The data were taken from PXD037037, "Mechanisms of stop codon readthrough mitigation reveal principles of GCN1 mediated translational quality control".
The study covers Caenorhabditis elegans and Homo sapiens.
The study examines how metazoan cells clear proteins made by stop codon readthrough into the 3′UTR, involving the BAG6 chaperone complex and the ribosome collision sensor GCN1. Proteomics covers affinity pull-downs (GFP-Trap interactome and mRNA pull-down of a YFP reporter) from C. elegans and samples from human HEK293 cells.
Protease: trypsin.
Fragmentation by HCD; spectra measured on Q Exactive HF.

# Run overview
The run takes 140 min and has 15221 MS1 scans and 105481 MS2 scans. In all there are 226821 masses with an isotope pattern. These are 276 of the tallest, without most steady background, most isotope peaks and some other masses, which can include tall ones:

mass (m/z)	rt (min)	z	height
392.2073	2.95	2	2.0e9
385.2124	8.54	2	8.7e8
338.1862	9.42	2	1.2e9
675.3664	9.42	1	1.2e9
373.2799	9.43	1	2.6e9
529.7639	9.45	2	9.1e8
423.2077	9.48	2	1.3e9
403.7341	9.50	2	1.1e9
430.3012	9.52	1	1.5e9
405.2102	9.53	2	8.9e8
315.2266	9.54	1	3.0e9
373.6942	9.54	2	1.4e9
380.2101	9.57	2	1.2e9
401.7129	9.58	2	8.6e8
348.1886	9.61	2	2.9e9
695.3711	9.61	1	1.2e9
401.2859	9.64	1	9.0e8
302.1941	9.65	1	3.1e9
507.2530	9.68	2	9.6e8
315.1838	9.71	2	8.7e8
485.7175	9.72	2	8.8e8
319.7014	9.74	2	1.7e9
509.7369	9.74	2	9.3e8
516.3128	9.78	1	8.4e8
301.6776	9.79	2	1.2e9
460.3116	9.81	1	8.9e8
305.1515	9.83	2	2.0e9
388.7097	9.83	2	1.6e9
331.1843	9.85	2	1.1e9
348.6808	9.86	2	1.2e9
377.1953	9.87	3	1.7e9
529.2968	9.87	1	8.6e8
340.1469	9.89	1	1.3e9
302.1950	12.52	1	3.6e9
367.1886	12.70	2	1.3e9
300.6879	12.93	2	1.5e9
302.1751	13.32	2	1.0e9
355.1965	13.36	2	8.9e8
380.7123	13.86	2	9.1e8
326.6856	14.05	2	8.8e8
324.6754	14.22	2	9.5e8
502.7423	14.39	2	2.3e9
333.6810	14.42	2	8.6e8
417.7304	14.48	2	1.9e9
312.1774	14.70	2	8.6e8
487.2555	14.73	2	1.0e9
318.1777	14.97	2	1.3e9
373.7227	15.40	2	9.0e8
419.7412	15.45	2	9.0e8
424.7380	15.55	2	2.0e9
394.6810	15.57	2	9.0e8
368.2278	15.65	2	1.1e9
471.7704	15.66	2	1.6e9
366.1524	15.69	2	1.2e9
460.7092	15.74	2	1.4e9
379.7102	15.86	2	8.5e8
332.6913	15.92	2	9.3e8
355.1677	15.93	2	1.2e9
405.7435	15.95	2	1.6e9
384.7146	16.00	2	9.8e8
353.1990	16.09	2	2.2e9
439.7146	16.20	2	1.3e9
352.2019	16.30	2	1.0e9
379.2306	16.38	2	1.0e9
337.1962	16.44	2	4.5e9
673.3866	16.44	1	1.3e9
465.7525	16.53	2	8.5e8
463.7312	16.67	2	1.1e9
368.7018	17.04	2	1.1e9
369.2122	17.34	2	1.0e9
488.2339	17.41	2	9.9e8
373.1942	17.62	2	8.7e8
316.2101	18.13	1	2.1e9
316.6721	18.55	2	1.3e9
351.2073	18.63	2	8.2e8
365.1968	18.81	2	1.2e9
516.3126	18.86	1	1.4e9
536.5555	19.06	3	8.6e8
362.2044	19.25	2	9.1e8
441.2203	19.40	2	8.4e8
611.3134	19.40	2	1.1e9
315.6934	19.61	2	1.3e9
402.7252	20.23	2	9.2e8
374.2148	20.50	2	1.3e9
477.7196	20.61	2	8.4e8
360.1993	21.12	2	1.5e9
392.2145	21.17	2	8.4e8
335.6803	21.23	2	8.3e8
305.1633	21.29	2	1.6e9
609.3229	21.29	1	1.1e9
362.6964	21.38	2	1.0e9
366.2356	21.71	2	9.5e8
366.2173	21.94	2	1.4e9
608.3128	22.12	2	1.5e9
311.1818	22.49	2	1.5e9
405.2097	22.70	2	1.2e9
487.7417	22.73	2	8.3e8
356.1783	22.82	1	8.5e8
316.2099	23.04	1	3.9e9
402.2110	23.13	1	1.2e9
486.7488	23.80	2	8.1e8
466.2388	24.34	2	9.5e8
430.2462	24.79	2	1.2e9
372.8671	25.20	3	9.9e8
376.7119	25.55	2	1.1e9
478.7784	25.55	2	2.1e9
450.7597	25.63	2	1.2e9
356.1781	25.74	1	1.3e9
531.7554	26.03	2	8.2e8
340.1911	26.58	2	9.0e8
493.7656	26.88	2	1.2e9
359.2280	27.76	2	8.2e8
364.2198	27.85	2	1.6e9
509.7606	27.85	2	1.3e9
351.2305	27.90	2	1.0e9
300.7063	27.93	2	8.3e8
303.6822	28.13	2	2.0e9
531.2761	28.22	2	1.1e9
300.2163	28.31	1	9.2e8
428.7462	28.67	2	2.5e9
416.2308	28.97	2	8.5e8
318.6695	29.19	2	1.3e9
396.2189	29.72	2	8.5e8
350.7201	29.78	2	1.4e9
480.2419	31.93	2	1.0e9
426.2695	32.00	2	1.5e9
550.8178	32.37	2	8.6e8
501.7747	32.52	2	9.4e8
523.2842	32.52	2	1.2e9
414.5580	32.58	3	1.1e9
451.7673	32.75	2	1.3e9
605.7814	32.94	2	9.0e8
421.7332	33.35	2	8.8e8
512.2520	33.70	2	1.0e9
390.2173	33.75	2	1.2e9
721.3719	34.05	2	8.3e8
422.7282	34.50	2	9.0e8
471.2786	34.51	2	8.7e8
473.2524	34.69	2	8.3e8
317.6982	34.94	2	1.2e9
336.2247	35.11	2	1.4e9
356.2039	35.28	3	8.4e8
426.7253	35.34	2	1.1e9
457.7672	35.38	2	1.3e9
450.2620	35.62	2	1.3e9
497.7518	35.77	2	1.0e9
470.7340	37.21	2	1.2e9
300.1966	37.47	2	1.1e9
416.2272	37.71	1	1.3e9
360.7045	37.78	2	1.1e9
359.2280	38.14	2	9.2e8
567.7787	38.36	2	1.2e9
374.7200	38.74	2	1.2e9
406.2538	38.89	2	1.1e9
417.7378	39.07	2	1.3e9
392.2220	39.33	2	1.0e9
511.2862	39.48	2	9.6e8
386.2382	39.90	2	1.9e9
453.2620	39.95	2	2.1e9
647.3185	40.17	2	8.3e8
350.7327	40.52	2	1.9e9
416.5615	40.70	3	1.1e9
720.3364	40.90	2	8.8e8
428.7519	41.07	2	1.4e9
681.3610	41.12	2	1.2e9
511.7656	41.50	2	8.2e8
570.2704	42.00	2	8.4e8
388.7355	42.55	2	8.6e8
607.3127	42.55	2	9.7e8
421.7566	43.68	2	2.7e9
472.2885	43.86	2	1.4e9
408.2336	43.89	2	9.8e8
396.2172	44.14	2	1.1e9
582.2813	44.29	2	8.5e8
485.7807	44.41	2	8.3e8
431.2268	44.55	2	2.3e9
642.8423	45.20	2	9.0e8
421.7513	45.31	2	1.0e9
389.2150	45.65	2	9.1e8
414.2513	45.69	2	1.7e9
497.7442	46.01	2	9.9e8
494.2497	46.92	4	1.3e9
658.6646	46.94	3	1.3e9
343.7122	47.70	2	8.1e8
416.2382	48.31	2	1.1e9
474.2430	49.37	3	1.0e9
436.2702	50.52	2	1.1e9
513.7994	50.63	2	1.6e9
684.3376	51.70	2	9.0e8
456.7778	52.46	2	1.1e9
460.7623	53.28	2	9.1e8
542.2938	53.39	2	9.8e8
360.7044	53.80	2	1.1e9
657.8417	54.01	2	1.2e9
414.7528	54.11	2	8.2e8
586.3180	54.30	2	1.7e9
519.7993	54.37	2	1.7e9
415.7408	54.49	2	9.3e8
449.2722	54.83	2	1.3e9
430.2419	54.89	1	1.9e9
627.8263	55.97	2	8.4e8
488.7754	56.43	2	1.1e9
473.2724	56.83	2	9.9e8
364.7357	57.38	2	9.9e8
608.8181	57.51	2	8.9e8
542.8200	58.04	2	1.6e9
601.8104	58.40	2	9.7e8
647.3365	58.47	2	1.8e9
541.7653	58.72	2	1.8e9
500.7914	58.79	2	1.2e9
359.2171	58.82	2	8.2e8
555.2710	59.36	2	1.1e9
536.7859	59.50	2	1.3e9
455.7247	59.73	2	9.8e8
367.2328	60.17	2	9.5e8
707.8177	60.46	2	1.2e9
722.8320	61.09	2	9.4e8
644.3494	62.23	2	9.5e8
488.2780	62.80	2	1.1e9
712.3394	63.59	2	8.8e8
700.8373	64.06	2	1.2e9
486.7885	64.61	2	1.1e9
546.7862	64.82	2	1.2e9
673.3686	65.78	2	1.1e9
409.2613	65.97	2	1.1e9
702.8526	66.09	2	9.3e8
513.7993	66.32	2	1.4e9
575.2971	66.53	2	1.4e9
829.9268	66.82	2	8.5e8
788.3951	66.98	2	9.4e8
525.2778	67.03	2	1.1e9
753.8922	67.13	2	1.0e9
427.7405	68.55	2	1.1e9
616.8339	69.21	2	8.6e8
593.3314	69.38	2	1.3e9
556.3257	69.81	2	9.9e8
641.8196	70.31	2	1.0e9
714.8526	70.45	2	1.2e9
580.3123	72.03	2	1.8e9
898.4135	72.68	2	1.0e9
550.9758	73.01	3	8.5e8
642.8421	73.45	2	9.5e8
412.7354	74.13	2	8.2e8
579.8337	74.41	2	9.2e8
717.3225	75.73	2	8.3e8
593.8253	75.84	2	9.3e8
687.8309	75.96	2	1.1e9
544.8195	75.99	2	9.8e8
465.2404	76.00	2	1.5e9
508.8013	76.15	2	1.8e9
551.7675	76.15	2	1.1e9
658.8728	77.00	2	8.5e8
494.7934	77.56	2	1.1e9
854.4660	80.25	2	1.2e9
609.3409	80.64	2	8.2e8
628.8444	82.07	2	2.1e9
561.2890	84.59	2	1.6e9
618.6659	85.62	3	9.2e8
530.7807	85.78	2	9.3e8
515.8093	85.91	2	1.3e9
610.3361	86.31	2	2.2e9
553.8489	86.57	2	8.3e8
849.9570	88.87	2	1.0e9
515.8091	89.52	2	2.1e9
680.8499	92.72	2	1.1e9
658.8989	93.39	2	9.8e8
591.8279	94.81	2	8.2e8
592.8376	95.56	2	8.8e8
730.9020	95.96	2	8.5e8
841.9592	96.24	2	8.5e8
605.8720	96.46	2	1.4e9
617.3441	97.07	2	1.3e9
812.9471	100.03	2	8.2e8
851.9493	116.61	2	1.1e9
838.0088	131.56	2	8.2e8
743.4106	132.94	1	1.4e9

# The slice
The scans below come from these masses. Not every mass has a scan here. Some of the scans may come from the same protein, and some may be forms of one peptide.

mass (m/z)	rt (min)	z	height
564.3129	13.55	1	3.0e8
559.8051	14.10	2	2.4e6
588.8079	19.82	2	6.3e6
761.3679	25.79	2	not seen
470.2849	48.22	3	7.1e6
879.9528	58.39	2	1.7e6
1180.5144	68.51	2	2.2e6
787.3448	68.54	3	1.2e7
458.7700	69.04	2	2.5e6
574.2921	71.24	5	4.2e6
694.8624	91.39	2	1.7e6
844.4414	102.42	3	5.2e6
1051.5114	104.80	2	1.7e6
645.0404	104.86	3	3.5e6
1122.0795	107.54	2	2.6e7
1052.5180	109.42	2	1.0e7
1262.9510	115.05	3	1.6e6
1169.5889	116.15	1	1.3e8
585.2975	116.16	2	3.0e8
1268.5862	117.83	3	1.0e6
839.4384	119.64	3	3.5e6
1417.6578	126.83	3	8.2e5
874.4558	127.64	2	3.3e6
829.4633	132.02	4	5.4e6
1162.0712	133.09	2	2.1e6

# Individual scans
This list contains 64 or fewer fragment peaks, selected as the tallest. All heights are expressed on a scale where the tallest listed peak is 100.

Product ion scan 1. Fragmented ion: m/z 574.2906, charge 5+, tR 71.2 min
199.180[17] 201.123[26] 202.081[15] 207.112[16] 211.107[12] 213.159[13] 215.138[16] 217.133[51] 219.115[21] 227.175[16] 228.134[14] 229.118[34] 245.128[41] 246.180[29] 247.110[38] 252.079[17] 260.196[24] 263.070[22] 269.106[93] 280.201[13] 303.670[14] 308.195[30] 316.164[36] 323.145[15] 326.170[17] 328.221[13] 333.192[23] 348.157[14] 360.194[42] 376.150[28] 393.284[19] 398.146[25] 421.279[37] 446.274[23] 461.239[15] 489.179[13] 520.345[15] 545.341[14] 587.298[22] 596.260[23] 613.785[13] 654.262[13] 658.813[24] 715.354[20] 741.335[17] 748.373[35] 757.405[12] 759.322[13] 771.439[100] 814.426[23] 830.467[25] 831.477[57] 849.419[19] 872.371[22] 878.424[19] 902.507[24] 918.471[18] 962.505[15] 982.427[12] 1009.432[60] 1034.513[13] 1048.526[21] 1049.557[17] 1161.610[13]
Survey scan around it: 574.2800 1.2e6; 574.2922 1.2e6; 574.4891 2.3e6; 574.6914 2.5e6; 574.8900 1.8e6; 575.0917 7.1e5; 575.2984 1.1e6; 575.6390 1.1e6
Candidate sequences: {"MHEQQFAHPPLLVLNSFGPHGM(ox)HVK": "90%"}
Labelled peaks:
269.106	b2
1009.432	b8
421.279	int(PPLL)
308.195	int(PPL)
246.180	y2
398.146	b3
658.813	b11 2+
814.426	y8-CH4SO
587.298	y5
872.371	b7
1048.526	y10-CH4SO
715.354	b12 2+
878.424	y8
520.345	int(PPLLV)
654.262	b5
613.785	y11 2+
757.405	y7-CH4SO
Another precursor seems to contribute: LDM(ox)PEVLWK [z=2] - b2 229.118, y2 333.192, b3 376.150, y3 446.274, y4 545.341, y6 771.439, y7 918.471

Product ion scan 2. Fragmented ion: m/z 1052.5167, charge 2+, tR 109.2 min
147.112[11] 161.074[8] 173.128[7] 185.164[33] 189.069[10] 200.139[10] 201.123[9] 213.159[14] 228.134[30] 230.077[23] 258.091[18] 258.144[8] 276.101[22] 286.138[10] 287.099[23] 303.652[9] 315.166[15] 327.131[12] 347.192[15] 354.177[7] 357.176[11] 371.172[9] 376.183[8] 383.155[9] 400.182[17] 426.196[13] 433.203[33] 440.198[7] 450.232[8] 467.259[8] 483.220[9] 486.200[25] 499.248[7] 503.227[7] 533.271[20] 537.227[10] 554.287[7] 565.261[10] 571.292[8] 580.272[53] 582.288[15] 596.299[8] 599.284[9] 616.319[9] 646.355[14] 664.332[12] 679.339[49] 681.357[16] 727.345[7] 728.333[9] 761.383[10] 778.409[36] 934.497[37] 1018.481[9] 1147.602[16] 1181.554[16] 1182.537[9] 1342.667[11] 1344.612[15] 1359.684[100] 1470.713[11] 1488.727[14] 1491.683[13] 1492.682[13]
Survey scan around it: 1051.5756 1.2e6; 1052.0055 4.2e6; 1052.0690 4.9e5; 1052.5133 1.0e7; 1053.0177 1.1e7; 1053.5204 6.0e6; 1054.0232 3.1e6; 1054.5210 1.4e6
Candidate sequences: {"GMSLNLEPDNVGVVVFGNDK": "99%"}
Labelled peaks:
1359.684	y13
580.272	y5
679.339	y6
934.497	y9
778.409	y7
433.203	y4
228.134	int(LN)
486.200	b5-NH3
230.077	int(DN)
287.099	int(GND)
276.101	b3
258.091	b3-H2O
1147.602	y11
315.166	int(SLN)
582.288	int(PDNVGV)
1488.727	y14
426.196	int(PDNV)
327.131	int(PDN)
357.176	int(NLE)
1470.713	y14-H2O
1342.667	y13-NH3
147.112	y1
761.383	y7-NH3
189.069	b2
200.139	int(LN-CO)
483.220	int(PDNVG)
371.172	b4-H2O
599.284	b6-NH3
201.123	int(SL)
728.333	b7-NH3
376.183	y3
161.074	a2
503.227	b5
727.345	b7-H2O
173.128	int(SL-CO)

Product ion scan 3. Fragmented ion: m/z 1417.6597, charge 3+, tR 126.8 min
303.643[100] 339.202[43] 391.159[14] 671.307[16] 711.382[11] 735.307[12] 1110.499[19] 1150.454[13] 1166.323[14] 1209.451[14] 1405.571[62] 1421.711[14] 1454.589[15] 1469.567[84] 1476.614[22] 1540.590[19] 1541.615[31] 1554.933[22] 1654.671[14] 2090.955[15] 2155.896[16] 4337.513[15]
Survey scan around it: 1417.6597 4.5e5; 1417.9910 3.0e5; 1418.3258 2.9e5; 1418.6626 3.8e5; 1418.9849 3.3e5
Candidate sequences: {"LTDADAMKYTIVVSATASDAAPLQYLAPYSGC(cam)SM(ox)GEYFR as its M+1 isotope": "50%", "LTDADAMKYTIVVSATASDAAPLQ(deam)YLAPYSGC(cam)SM(ox)GEYFR": "10%"}
Either deamidation, or the instrument picked a heavier isotope.
Labelled peaks (best match):
1469.567	y12
1405.571	y12-CH4SO
1540.590	y13
1110.499	b10
671.307	y5
1209.451	y10
1421.711	b13

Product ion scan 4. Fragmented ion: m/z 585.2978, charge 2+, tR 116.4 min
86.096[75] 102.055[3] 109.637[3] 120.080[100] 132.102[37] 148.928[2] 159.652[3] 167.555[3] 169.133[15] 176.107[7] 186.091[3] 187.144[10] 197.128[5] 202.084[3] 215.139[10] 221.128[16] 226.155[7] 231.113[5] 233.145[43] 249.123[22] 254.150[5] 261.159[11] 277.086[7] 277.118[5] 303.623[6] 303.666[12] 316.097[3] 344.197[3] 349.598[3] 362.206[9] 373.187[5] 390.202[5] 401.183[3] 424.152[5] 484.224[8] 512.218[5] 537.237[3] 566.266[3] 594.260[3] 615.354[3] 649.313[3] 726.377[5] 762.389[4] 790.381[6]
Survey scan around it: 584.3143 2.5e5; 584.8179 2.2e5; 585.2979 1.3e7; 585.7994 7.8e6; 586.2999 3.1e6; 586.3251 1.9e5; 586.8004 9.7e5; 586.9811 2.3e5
Candidate sequences: {"IFEM(ox)GPVFTL": "99%"}
Labelled peaks:
120.080	immonium F
86.096	immonium L/I
132.102	y1
249.123	int(FT)
221.128	int(FT-CO)
169.133	int(PV-CO)
261.159	b2
215.139	y2-H2O
362.206	a3
277.086	int(EM(ox))
790.381	b7
277.118	int(FE)
254.150	int(GPV)
197.128	int(PV)
231.113	int(FT-H2O)
424.152	int(FEM(ox))
390.202	b3
726.377	b7-CH4SO
762.389	y7-H2O
594.260	b5
537.237	b4
401.183	int(M(ox)GPV)
615.354	y6-H2O
344.197	int(PVF)
566.266	a5
102.055	immonium E

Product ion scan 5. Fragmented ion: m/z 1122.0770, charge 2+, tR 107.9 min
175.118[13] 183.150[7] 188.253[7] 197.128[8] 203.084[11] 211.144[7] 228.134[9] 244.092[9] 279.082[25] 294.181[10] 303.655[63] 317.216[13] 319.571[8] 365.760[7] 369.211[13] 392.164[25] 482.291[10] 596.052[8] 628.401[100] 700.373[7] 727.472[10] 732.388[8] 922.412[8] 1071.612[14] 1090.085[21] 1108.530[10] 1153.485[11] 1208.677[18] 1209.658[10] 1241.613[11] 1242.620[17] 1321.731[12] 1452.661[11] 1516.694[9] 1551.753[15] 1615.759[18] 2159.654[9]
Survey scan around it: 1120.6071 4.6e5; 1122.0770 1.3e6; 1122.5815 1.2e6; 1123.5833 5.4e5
Candidate sequences: {"MM(ox)ITSQDVLHSWAVPTLGLK": "45%", "M(ox)MITSQDVLHSWAVPTLGLK": "45%"}
These differ only in where the modification sits.
Labelled peaks (best match):
628.401	y6
279.082	b2
392.164	b3
1090.085	precursor-CH4SO 2+
1208.677	y11
1615.759	b14
1551.753	b14-CH4SO
1071.612	y10
317.216	y3
369.211	int(AVPT)
727.472	y7
244.092	int(QD)
1516.694	b13
197.128	int(VP)
922.412	b8

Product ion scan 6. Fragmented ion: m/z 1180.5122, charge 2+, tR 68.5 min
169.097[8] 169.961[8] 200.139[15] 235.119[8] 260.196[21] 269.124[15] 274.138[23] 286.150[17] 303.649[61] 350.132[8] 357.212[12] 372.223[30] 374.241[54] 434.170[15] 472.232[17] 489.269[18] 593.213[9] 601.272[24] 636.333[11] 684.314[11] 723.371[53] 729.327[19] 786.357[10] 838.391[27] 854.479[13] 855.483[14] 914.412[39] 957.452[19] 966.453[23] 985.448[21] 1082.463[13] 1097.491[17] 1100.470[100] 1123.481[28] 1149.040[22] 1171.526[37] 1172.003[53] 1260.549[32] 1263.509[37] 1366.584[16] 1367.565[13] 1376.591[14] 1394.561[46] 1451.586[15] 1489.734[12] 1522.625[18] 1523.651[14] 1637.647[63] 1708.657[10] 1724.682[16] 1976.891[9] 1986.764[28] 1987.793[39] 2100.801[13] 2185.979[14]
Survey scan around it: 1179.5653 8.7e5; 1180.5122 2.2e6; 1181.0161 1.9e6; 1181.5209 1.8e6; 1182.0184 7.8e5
Candidate sequences: {"ERWEQGQADYMGADSFDNIK": "99%"}
Labelled peaks:
1100.470	b9
1637.647	b14
374.241	y3
1172.003	precursor-NH3 2+
723.371	y6
1394.561	b11
914.412	b7
1171.526	precursor-H2O 2+
1260.549	y11
1986.764	b17
838.391	y7
601.272	b4
966.453	y9
985.448	b8
260.196	y2
957.452	a8
729.327	b5
1522.625	b13
489.269	y4
472.232	b3
1097.491	y10
286.150	b2
1724.682	b15
1366.584	a11
1451.586	b12
269.124	b2-NH3
1376.591	b11-H2O
2100.801	b18
1082.463	b9-H2O
357.212	y3-NH3
636.333	y5
786.357	b6
350.132	int(ADY)

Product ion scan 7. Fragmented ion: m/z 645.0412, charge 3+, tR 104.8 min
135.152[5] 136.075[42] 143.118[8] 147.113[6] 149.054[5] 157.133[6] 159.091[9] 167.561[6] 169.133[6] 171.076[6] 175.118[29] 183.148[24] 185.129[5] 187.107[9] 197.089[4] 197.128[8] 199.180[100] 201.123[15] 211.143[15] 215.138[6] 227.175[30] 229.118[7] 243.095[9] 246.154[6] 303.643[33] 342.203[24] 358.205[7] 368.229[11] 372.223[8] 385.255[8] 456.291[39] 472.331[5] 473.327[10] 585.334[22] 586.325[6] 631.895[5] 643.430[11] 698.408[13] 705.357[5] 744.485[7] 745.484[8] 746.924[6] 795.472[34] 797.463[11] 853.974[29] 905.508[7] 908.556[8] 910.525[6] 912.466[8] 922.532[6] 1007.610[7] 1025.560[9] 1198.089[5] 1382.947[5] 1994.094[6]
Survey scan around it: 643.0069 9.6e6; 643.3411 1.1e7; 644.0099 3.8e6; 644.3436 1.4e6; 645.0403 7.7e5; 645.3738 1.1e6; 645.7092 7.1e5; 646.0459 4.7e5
Candidate sequences: {"LLDVDN(deam)RVVLPIEAPIR": "98%"}
Labelled peaks:
199.180	a2
456.291	y4
795.472	y7
227.175	b2
175.118	y1
853.974	y15 2+
183.148	int(LP-CO)
342.203	b3
585.334	y5
201.123	int(LD-CO)
211.143	int(LP)
368.229	y3-NH3
1025.560	b9
385.255	y3
908.556	y8
229.118	int(LD)
1007.610	y9
910.525	y16 2+
746.924	y13 2+
631.895	y11 2+

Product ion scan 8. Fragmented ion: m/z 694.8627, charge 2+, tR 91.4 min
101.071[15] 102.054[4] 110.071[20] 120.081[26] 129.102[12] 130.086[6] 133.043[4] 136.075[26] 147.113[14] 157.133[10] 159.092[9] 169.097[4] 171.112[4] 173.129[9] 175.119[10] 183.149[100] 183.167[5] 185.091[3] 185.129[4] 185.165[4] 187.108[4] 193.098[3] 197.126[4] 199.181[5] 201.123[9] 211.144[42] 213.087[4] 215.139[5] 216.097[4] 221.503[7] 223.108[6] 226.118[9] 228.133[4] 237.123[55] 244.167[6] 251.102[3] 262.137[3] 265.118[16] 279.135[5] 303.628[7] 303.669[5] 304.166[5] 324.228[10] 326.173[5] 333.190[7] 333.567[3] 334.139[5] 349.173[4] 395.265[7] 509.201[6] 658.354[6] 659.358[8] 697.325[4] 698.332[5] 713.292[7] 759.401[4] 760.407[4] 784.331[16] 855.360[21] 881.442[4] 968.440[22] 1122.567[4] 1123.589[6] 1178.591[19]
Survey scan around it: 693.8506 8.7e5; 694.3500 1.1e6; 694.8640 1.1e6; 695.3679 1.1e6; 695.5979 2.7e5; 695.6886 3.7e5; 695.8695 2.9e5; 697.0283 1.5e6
Candidate sequences: {"PIPILAAGFC(cam)SDK": "98%"}
Labelled peaks:
183.149	a2
211.144	b2
120.081	immonium F
968.440	y9
855.360	y8
1178.591	y11
784.331	y7
147.113	y1
129.102	y1-H2O
324.228	int(IPI)
157.133	int(LA-CO)
713.292	y6
395.265	int(PILA)
130.086	y1-NH3
509.201	y4
133.043	immonium C(cam)
185.129	int(LA)
349.173	y3
262.137	y2

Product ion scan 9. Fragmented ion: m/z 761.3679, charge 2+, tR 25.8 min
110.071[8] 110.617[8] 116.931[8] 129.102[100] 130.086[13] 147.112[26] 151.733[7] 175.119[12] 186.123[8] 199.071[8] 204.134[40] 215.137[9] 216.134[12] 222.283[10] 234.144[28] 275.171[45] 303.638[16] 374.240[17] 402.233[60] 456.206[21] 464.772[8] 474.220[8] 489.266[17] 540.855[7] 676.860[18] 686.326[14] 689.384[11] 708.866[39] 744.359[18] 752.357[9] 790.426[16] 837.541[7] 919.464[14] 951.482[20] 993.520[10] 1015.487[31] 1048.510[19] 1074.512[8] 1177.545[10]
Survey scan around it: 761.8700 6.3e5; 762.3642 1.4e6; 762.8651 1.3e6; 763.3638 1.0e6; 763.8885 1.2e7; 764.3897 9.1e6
Candidate sequences: {"ESKEEETSIDVAGK": "99%"}
Labelled peaks:
129.102	y1-H2O
275.171	y3
204.134	y2
147.112	y1
456.206	b4-H2O
1048.510	y10
374.240	y4
489.266	y5
790.426	y8
919.464	y9
130.086	y1-NH3
689.384	y7
1177.545	y11
752.357	precursor-H2O 2+
199.071	b2-H2O
186.123	y2-H2O
474.220	b4

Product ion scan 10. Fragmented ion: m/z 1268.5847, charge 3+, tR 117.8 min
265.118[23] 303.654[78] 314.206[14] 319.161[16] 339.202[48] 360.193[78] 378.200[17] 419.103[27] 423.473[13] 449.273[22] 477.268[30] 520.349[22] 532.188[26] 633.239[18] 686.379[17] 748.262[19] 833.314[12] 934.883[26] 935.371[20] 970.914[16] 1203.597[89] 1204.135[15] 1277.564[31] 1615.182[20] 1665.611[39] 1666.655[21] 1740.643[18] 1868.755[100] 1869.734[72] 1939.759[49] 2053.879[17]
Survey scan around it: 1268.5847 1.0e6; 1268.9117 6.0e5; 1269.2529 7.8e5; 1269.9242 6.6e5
Candidate sequences: {"YTIVVSATASDAAPLQYLAPYSGC(cam)SMGEYFRDN(deam)GK": "50%"}
Labelled peaks:
1868.755	y16
360.193	b3-H2O
1939.759	y17
339.202	int(PLQ)
1277.564	y22 2+
477.268	b4
934.883	y16 2+
265.118	b2
449.273	a4
378.200	b3
319.161	y3
314.206	int(TIV)

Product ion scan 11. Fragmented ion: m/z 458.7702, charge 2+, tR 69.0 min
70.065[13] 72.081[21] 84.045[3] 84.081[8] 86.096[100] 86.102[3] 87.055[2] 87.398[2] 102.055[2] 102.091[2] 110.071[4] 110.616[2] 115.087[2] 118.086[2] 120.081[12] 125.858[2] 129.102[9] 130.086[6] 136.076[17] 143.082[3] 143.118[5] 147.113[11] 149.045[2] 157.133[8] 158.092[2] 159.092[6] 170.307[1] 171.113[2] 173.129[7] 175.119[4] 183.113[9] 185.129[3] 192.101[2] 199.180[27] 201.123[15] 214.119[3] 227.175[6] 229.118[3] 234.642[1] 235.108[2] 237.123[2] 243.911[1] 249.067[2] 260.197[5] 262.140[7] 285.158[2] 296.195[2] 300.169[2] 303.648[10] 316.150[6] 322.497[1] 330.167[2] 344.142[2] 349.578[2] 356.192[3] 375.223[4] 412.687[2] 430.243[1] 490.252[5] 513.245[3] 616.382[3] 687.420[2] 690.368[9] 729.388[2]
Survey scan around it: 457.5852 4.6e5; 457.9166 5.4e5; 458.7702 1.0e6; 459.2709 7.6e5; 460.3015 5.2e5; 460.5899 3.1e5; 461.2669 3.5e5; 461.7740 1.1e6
Candidate sequences: {"LLSIDLDK": "95%"}
Labelled peaks:
86.096	immonium L/I
199.180	a2
201.123	int(LS)
147.113	y1
129.102	y1-H2O
690.368	y6
183.113	int(LS-H2O)
84.081	immonium K-NH3
173.129	int(LS-CO)
262.140	y2
227.175	b2
316.150	int(SID)
130.086	y1-NH3
490.252	y4
375.223	y3
229.118	int(ID)
296.195	b3-H2O

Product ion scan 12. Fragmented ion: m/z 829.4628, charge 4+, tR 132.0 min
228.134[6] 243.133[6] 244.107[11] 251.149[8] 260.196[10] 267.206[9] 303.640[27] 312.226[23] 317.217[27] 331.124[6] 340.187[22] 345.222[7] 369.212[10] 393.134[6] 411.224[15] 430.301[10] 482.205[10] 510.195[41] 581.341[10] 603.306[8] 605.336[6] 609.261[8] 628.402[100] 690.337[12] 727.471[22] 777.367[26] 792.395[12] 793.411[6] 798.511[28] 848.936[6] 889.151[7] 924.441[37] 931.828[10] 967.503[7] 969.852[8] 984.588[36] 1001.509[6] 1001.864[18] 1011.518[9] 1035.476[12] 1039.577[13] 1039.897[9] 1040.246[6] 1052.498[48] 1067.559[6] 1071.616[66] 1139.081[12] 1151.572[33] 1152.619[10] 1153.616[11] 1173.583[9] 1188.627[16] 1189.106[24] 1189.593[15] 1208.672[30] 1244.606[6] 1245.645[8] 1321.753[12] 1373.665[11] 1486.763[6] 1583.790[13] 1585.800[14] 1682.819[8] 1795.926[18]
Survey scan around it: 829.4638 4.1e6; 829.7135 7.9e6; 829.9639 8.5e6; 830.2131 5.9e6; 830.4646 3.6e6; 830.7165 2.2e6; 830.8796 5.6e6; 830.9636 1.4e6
Candidate sequences: {"VVLPIEAPIRMMITSQDVLHSWAVPTLGLK": "90%"}
Labelled peaks:
628.402	y6
1071.616	y10
984.588	y9
1208.672	y11
798.511	y8
317.217	y3
312.226	b3
340.187	int(PIE)
727.471	y7
1001.864	y27 3+
411.224	int(PIEA)
1039.577	y28 3+
1321.753	y12
260.196	y2
430.301	y4
369.212	int(AVPT)
931.828	y25 3+
331.124	int(SQD)

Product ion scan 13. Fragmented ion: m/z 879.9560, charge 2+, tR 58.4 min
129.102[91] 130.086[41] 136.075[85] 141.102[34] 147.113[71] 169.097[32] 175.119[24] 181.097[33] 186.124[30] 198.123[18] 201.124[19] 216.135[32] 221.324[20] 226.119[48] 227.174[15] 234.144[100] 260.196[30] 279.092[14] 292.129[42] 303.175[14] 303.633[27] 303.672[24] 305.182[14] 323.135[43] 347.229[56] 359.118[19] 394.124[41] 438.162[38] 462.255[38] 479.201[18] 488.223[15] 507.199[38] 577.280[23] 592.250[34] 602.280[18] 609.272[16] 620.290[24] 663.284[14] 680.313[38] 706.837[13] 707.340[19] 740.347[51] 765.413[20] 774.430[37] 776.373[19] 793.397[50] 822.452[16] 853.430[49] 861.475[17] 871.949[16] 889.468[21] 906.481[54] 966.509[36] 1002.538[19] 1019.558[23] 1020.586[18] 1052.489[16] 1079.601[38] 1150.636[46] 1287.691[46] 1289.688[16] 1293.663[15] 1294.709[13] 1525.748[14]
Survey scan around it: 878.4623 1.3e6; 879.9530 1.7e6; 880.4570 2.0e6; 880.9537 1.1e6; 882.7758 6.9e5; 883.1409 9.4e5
Candidate sequences: unknown

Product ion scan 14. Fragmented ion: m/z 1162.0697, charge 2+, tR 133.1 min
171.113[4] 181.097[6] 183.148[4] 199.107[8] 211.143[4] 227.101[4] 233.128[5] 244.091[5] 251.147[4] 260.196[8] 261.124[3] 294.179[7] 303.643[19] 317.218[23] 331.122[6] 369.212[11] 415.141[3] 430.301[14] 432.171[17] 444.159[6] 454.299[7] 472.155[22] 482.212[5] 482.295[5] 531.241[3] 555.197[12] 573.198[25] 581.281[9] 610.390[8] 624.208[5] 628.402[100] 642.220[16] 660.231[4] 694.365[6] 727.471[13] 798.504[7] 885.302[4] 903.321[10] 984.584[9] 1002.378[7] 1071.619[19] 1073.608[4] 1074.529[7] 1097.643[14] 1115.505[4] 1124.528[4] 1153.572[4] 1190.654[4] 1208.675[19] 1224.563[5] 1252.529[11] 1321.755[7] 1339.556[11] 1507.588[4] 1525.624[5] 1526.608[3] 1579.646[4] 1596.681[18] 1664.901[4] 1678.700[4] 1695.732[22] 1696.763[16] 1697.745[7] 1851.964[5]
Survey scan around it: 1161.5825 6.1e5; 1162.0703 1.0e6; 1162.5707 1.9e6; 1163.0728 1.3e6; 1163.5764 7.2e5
Compared with scan 12, this peptide measures about 991.70 Da lighter. Recurring here: scan 12's y4, y6, y7, y8, y9, y10, y11 and y12.
Candidate sequences: {"M(ox)MITS(ph)QDVLHSWAVPTLGLK": "50%", "MM(ox)IT(ph)SQDVLHSWAVPTLGLK": "30%", "M(ox)MIT(ph)SQDVLHSWAVPTLGLK": "10%"}
These differ only in where the modification sits.
Labelled peaks (best match):
628.402	y6
317.218	y3
1695.732	b14
1071.619	y10
1208.675	y11
1596.681	b13
430.301	y4
727.471	y7
1339.556	b11
369.212	int(AVPT)
1252.529	b10
984.584	y9
610.390	y6-H2O
199.107	int(PT)
260.196	y2
798.504	y8
1321.755	y12
1002.378	b8
181.097	int(PT-H2O)
244.091	int(QD)
482.295	int(PTLGL)
1525.624	b12
482.212	int(HSWA)
1153.572	precursor-NH3 2+
1507.588	b12-H2O
1579.646	b13-NH3
1190.654	y11-H2O
1678.700	b14-NH3
171.113	int(AV)
885.302	b7-H2O

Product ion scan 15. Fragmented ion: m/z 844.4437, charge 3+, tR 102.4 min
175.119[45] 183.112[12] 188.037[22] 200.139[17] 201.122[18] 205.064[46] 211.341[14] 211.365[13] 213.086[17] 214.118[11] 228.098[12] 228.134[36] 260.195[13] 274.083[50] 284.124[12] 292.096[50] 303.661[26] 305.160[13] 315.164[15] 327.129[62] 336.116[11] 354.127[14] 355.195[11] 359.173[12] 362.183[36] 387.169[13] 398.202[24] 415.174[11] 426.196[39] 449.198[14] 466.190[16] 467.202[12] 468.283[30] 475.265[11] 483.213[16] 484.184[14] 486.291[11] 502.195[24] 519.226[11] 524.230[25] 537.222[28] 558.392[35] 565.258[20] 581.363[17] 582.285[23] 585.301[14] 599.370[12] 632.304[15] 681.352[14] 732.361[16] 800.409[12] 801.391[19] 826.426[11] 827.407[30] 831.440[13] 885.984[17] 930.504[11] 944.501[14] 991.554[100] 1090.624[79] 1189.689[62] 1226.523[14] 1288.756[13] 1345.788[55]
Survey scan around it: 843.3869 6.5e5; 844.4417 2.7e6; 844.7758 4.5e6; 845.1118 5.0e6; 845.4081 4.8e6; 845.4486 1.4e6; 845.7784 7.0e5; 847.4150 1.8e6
Candidate sequences: {"GM(ox)SLNLEPDNVGVVVFGNDK(cam)LIK": "70%"}
Labelled peaks:
991.554	y8
1090.624	y9
1189.689	y10
327.129	int(PDN)
1345.788	y12
292.096	b3
274.083	b3-H2O
205.064	b2
426.196	int(PDNV)
558.392	y4
502.195	b5-NH3
582.285	int(PDNVGV)
885.984	y16 2+
315.164	int(SLN)
632.304	b6
1226.523	b12-NH3
1288.756	y11
387.169	b4-H2O
260.195	y2
228.098	b3-CH4SO
519.226	b5

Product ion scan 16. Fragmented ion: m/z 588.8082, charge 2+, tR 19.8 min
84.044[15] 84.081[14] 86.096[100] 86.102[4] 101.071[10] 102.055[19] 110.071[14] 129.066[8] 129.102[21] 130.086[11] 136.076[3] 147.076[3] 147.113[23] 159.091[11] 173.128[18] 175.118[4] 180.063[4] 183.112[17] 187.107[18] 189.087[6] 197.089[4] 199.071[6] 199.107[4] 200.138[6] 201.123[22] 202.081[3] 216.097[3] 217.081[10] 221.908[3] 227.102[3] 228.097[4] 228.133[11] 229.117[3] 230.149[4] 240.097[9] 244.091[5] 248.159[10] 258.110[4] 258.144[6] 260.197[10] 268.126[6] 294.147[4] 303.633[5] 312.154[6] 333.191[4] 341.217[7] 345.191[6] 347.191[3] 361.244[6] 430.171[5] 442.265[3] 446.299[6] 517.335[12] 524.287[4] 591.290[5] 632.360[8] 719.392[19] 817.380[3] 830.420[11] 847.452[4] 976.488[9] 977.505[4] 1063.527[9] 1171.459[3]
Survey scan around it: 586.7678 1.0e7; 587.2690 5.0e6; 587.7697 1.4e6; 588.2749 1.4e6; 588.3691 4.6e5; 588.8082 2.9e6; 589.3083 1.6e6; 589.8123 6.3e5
Candidate sequences: {"ISEQSDAK(cm)LK": "75%"}
Labelled peaks:
86.096	immonium L/I
147.113	y1
201.123	b2
129.102	y1-H2O
102.055	immonium E
719.392	y6
173.128	a2
183.112	b2-H2O
84.044	immonium E-H2O
84.081	immonium K-NH3
517.335	y4
130.086	y1-NH3
830.420	y7-NH3
101.071	immonium Q
260.197	y2
217.081	int(SE)
1063.527	y9
976.488	y8
240.097	int(EQ-H2O)
632.360	y5
312.154	b3-H2O
199.071	int(SE-H2O)
189.087	int(SE-CO)
446.299	y3
258.144	int(AK(cm))
847.452	y7
258.110	int(EQ)
230.149	int(AK(cm)-CO)
216.097	int(QS)

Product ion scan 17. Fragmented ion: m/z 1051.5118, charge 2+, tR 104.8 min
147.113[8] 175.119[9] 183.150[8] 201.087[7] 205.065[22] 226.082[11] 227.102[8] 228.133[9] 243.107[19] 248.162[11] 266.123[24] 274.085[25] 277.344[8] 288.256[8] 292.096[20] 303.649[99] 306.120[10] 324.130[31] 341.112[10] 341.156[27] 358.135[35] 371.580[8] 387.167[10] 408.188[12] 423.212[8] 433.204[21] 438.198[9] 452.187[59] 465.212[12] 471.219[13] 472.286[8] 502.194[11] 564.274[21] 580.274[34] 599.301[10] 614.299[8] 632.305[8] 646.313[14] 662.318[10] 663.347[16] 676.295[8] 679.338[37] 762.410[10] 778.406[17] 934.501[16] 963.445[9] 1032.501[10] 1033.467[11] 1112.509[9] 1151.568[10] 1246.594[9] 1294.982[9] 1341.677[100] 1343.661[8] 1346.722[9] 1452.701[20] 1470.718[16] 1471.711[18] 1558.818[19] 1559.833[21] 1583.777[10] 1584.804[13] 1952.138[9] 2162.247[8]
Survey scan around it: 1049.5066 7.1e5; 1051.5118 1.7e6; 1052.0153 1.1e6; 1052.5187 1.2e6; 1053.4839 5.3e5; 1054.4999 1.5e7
Relative to scan 2, this peptide measures about 2.01 Da lighter. Shared peaks include scan 2's y1, y4, y5, y6, y7 and y9.
Candidate sequences: {"GM(ox)SLNLEPD(-h2o)NVGVVVFGNDK": "85%"}
Labelled peaks:
1341.677	y13
679.338	y6
580.274	y5
274.085	b3-H2O
205.065	b2
564.274	int(PD(-h2o)NVGV)
433.204	y4
1452.701	y14-H2O
292.096	b3
1471.711	y14 isotope
778.406	y7
1470.718	y14
934.501	y9
465.212	int(PD(-h2o)NVG)
408.188	int(PD(-h2o)NV)
502.194	b5-NH3
662.318	y6-NH3
387.167	b4-H2O
147.113	y1
632.305	b6
614.299	b6-H2O

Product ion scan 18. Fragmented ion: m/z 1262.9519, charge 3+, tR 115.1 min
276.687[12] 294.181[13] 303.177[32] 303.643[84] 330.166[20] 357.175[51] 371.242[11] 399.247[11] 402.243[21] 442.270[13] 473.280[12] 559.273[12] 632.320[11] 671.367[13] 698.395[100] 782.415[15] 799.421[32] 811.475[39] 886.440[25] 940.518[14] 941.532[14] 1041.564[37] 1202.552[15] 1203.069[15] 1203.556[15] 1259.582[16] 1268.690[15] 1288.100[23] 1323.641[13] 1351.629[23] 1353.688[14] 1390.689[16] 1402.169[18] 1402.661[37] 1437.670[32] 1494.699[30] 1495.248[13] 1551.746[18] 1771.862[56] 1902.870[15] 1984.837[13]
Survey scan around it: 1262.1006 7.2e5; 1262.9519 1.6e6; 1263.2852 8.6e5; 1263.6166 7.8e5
Candidate sequences: unknown

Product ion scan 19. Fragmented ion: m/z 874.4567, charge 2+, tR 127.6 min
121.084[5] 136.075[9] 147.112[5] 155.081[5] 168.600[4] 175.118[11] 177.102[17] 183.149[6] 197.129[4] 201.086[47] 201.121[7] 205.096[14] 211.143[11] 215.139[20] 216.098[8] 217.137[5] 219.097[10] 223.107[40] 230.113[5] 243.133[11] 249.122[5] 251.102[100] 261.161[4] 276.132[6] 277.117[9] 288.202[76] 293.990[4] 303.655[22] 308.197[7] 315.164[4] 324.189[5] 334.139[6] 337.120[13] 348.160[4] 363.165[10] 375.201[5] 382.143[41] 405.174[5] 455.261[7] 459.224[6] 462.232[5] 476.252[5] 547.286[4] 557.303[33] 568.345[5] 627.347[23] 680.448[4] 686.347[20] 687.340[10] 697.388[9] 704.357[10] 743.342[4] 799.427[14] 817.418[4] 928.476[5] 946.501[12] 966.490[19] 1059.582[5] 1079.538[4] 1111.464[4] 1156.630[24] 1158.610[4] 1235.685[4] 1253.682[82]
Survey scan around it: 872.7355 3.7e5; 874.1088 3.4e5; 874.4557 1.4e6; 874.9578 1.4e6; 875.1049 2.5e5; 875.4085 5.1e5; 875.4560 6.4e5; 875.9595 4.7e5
Candidate sequences: {"SYMLPPLFLEPGDLR": "99%"}
Labelled peaks:
251.102	b2
1253.682	y11
288.202	y2
382.143	b3
223.107	a2
557.303	y5
1156.630	y10
627.347	y11 2+
686.347	y6
215.139	int(LE-CO)
799.427	y7
946.501	y8
211.143	int(LP)
175.118	y1
243.133	int(LE)
697.388	int(PPLFLE)
136.075	immonium Y
455.261	int(PPLF)
308.197	int(LPP)
183.149	int(LP-CO)
568.345	int(PPLFL)
1059.582	y9
155.081	int(PG)
261.161	int(LF)
1235.685	y11-H2O

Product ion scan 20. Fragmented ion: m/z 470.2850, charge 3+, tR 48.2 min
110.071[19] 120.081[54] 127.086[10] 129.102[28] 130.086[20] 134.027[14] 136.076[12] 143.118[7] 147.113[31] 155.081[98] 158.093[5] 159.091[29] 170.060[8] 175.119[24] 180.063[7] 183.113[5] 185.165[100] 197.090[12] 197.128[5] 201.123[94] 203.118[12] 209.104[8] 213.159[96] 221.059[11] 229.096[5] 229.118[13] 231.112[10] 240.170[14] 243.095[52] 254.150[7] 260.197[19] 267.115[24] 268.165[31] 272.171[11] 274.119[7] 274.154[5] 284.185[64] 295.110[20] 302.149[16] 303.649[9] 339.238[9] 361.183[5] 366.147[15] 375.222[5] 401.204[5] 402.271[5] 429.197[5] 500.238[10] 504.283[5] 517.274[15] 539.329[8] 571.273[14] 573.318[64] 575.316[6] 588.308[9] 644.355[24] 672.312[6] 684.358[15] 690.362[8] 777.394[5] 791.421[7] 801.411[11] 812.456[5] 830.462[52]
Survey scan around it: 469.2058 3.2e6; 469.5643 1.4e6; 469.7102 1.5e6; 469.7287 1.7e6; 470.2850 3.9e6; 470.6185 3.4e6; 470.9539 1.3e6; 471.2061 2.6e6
Candidate sequences: {"VLVPGIPGHHAAIK": "90%"}
Labelled peaks:
185.165	a2
213.159	b2
830.462	y8
147.113	y1
268.165	int(PGI)
129.102	y1-H2O
130.086	y1-NH3
110.071	immonium H
260.197	y2
571.273	int(PGHHAA)
500.238	int(PGHHA)
539.329	y5
254.150	int(VPG)
402.271	y4
429.197	int(PGHH)

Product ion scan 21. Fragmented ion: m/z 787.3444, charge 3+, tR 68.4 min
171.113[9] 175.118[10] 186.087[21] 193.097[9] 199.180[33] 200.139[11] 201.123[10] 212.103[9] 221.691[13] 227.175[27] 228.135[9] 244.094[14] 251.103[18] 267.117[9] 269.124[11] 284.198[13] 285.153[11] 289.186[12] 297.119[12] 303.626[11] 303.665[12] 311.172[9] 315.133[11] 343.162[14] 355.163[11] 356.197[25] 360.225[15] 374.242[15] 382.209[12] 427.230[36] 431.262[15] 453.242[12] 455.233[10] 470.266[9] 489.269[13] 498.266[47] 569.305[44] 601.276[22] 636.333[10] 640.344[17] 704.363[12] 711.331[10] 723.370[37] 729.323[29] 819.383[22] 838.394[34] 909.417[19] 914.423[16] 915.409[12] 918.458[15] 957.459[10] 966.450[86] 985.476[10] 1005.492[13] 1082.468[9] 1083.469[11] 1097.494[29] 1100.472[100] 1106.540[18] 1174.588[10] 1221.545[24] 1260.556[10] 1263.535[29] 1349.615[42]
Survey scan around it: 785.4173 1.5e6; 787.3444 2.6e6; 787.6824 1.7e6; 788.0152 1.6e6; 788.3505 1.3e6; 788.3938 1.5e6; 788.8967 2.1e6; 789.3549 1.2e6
The same neutral mass as scan 6, in a different charge state and at about the same time. The peaks in common include that scan's y3, y4, y5, y6, y7, y9, y10 and y11.
Candidate sequences: {"ERWEQGQADYMGADSFDNIK": "99%"}
Labelled peaks:
1100.472	b9
966.450	y9
723.370	y6
838.394	y7
729.323	b5
1263.535	b10
1097.494	y10
601.276	b4
909.417	y8
914.423	b7
374.242	y3
244.094	int(GAD)
343.162	int(DNI)
489.269	y4
297.119	int(EQG-H2O)
269.124	b2-NH3
315.133	int(EQG)
1083.469	b9-NH3
711.331	b5-H2O
636.333	y5
1260.556	y11
1082.468	b9-H2O

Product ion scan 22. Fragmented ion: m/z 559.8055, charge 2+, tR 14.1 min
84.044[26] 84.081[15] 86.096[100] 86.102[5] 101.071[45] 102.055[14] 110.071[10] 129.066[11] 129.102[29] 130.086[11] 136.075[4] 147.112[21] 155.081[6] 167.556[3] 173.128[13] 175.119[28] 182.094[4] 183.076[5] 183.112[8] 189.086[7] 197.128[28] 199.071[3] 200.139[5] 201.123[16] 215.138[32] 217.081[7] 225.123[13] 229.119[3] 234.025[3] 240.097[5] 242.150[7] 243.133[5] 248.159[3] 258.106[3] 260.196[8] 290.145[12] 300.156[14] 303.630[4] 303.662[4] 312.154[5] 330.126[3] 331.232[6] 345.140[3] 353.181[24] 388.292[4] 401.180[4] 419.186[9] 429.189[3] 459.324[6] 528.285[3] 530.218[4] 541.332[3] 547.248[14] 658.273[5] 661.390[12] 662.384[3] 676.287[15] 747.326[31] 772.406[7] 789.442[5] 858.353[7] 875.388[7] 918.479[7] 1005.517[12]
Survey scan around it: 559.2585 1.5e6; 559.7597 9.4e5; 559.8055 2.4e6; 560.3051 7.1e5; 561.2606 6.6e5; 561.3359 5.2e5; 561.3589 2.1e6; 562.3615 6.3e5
Candidate sequences: {"ISEQSDAKLK": "99%"}
Labelled peaks:
86.096	immonium L/I
101.071	immonium Q
129.102	y1-H2O
84.044	immonium E-H2O
147.112	y1
201.123	b2
84.081	immonium K-NH3
102.055	immonium E
173.128	a2
1005.517	y9
661.390	y6
130.086	y1-NH3
183.112	b2-H2O
260.196	y2
918.479	y8
459.324	y4
312.154	b3-H2O
789.442	y7
388.292	y3
345.140	int(SEQ)
Another precursor seems to contribute: ELQAEQEDR [z=2] - y1 175.119, b2 243.133, y2 290.145, y3 419.186, y4 547.248, y5 676.287, y6 747.326

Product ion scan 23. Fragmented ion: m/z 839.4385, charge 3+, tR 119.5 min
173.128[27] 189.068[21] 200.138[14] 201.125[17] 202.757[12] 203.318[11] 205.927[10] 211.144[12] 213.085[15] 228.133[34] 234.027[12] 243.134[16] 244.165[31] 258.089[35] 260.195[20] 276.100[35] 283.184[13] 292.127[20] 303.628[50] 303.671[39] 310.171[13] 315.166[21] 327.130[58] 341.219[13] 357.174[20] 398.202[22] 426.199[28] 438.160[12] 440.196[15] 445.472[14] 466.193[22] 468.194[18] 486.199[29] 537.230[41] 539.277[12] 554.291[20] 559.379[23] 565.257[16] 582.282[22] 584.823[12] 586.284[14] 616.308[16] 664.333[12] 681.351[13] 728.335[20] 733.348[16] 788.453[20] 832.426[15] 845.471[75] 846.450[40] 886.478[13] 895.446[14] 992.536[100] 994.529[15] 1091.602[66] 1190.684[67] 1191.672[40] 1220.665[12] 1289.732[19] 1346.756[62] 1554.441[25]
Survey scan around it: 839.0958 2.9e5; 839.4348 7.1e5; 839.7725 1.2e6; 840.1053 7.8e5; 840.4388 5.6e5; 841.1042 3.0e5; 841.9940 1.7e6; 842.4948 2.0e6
Relative to scan 2, this peptide measures about 412.27 Da heavier. Shared peaks include that scan's b2 and b3. Moved by the same mass: scan 2's y1 to 559.379 (y4 here), y3 to 788.453 (y6 here), y4 to 845.471 (y7 here), y5 to 992.536 (y8 here), y6 to 1091.602 (y9 here).
Candidate sequences: {"GMSLNLEPDNVGVVVFGNDK(cm)LIK": "70%"}
Labelled peaks:
992.536	y8
845.471	y7
1190.684	y10
1091.602	y9
1346.756	y12
327.130	int(PDN)
258.089	b3-H2O
276.100	b3
228.133	int(LN)
486.199	b5-NH3
426.199	int(PDNV)
559.379	y4
582.282	int(PDNVGV)
315.166	int(SLN)
189.068	b2
357.174	int(NLE)
260.195	y2
788.453	y6
1289.732	y11
243.134	int(LE)
616.308	b6
213.085	int(PD)
200.138	int(LN-CO)
341.219	int(LNL)
886.478	y16 2+

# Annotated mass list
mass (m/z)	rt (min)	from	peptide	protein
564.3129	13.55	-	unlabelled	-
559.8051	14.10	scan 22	ISEQSDAKLK	ATP5F1A
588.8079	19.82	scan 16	ISEQSDAK(cm)LK (uncertain)	ATP5F1A, if the peptide is right
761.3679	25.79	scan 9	ESKEEETSIDVAGK	SLC16A1
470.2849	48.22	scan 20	VLVPGIPGHHAAIK	WDR43
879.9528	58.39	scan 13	unlabelled	-
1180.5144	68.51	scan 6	ERWEQGQADYMGADSFDNIK	GYG1
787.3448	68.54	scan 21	ERWEQGQADYMGADSFDNIK	GYG1
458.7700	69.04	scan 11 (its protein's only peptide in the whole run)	LLSIDLDK	MBTPS1 (rests on one peptide)
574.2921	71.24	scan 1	MHEQQFAHPPLLVLNSFGPHGM(ox)HVK	PPAN
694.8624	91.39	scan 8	PIPILAAGFC(cam)SDK	WDR43
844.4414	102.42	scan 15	GM(ox)SLNLEPDNVGVVVFGNDK(cam)LIK (uncertain)	ATP5F1A, if the peptide is right
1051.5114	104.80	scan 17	GM(ox)SLNLEPD(-h2o)NVGVVVFGNDK	ATP5F1A
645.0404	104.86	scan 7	LLDVDN(deam)RVVLPIEAPIR	MT-CO2
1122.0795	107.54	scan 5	MM(ox)ITSQDVLHSWAVPTLGLK (site uncertain)	MT-CO2
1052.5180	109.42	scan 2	GMSLNLEPDNVGVVVFGNDK	ATP5F1A
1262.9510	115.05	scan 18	unlabelled	-
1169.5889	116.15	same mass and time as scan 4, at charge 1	IFEM(ox)GPVFTL	MT-CO2
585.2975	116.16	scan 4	IFEM(ox)GPVFTL	MT-CO2
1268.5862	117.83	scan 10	YTIVVSATASDAAPLQYLAPYSGC(cam)SMGEYFRDN(deam)GK (uncertain)	ATP5F1A, if the peptide is right
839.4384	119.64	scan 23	GMSLNLEPDNVGVVVFGNDK(cm)LIK (uncertain)	ATP5F1A, if the peptide is right
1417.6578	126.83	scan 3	LTDADAMKYTIVVSATASDAAPLQYLAPYSGC(cam)SM(ox)GEYFR as its M+1 isotope (uncertain)	ATP5F1A, if the peptide is right
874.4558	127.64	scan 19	SYMLPPLFLEPGDLR	MT-CO2
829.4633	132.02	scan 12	VVLPIEAPIRMMITSQDVLHSWAVPTLGLK	MT-CO2
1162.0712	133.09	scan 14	M(ox)MITS(ph)QDVLHSWAVPTLGLK (site uncertain)	MT-CO2

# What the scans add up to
- Scans 2, 17 and 22: 2 peptides of ATP synthase F(1) complex subunit alpha, mitochondrial (ATP5F1A, P25705, Homo sapiens). These scans cover residues 104-123 and 532-541 of its 553 residues. Scans 3, 10, 15, 16 and 23 may belong here too.
- Scans 4, 5, 7, 12, 14 and 19: 5 peptides of Cytochrome c oxidase subunit 2 (MT-CO2, P00403, Homo sapiens). These scans cover residues 120-171 and 218-227 of its 227 residues.
- Scans 8 and 20: 2 peptides of WD repeat-containing protein 43 (WDR43, Q15061, Homo sapiens). These scans cover residues 332-344 and 403-416 of its 677 residues.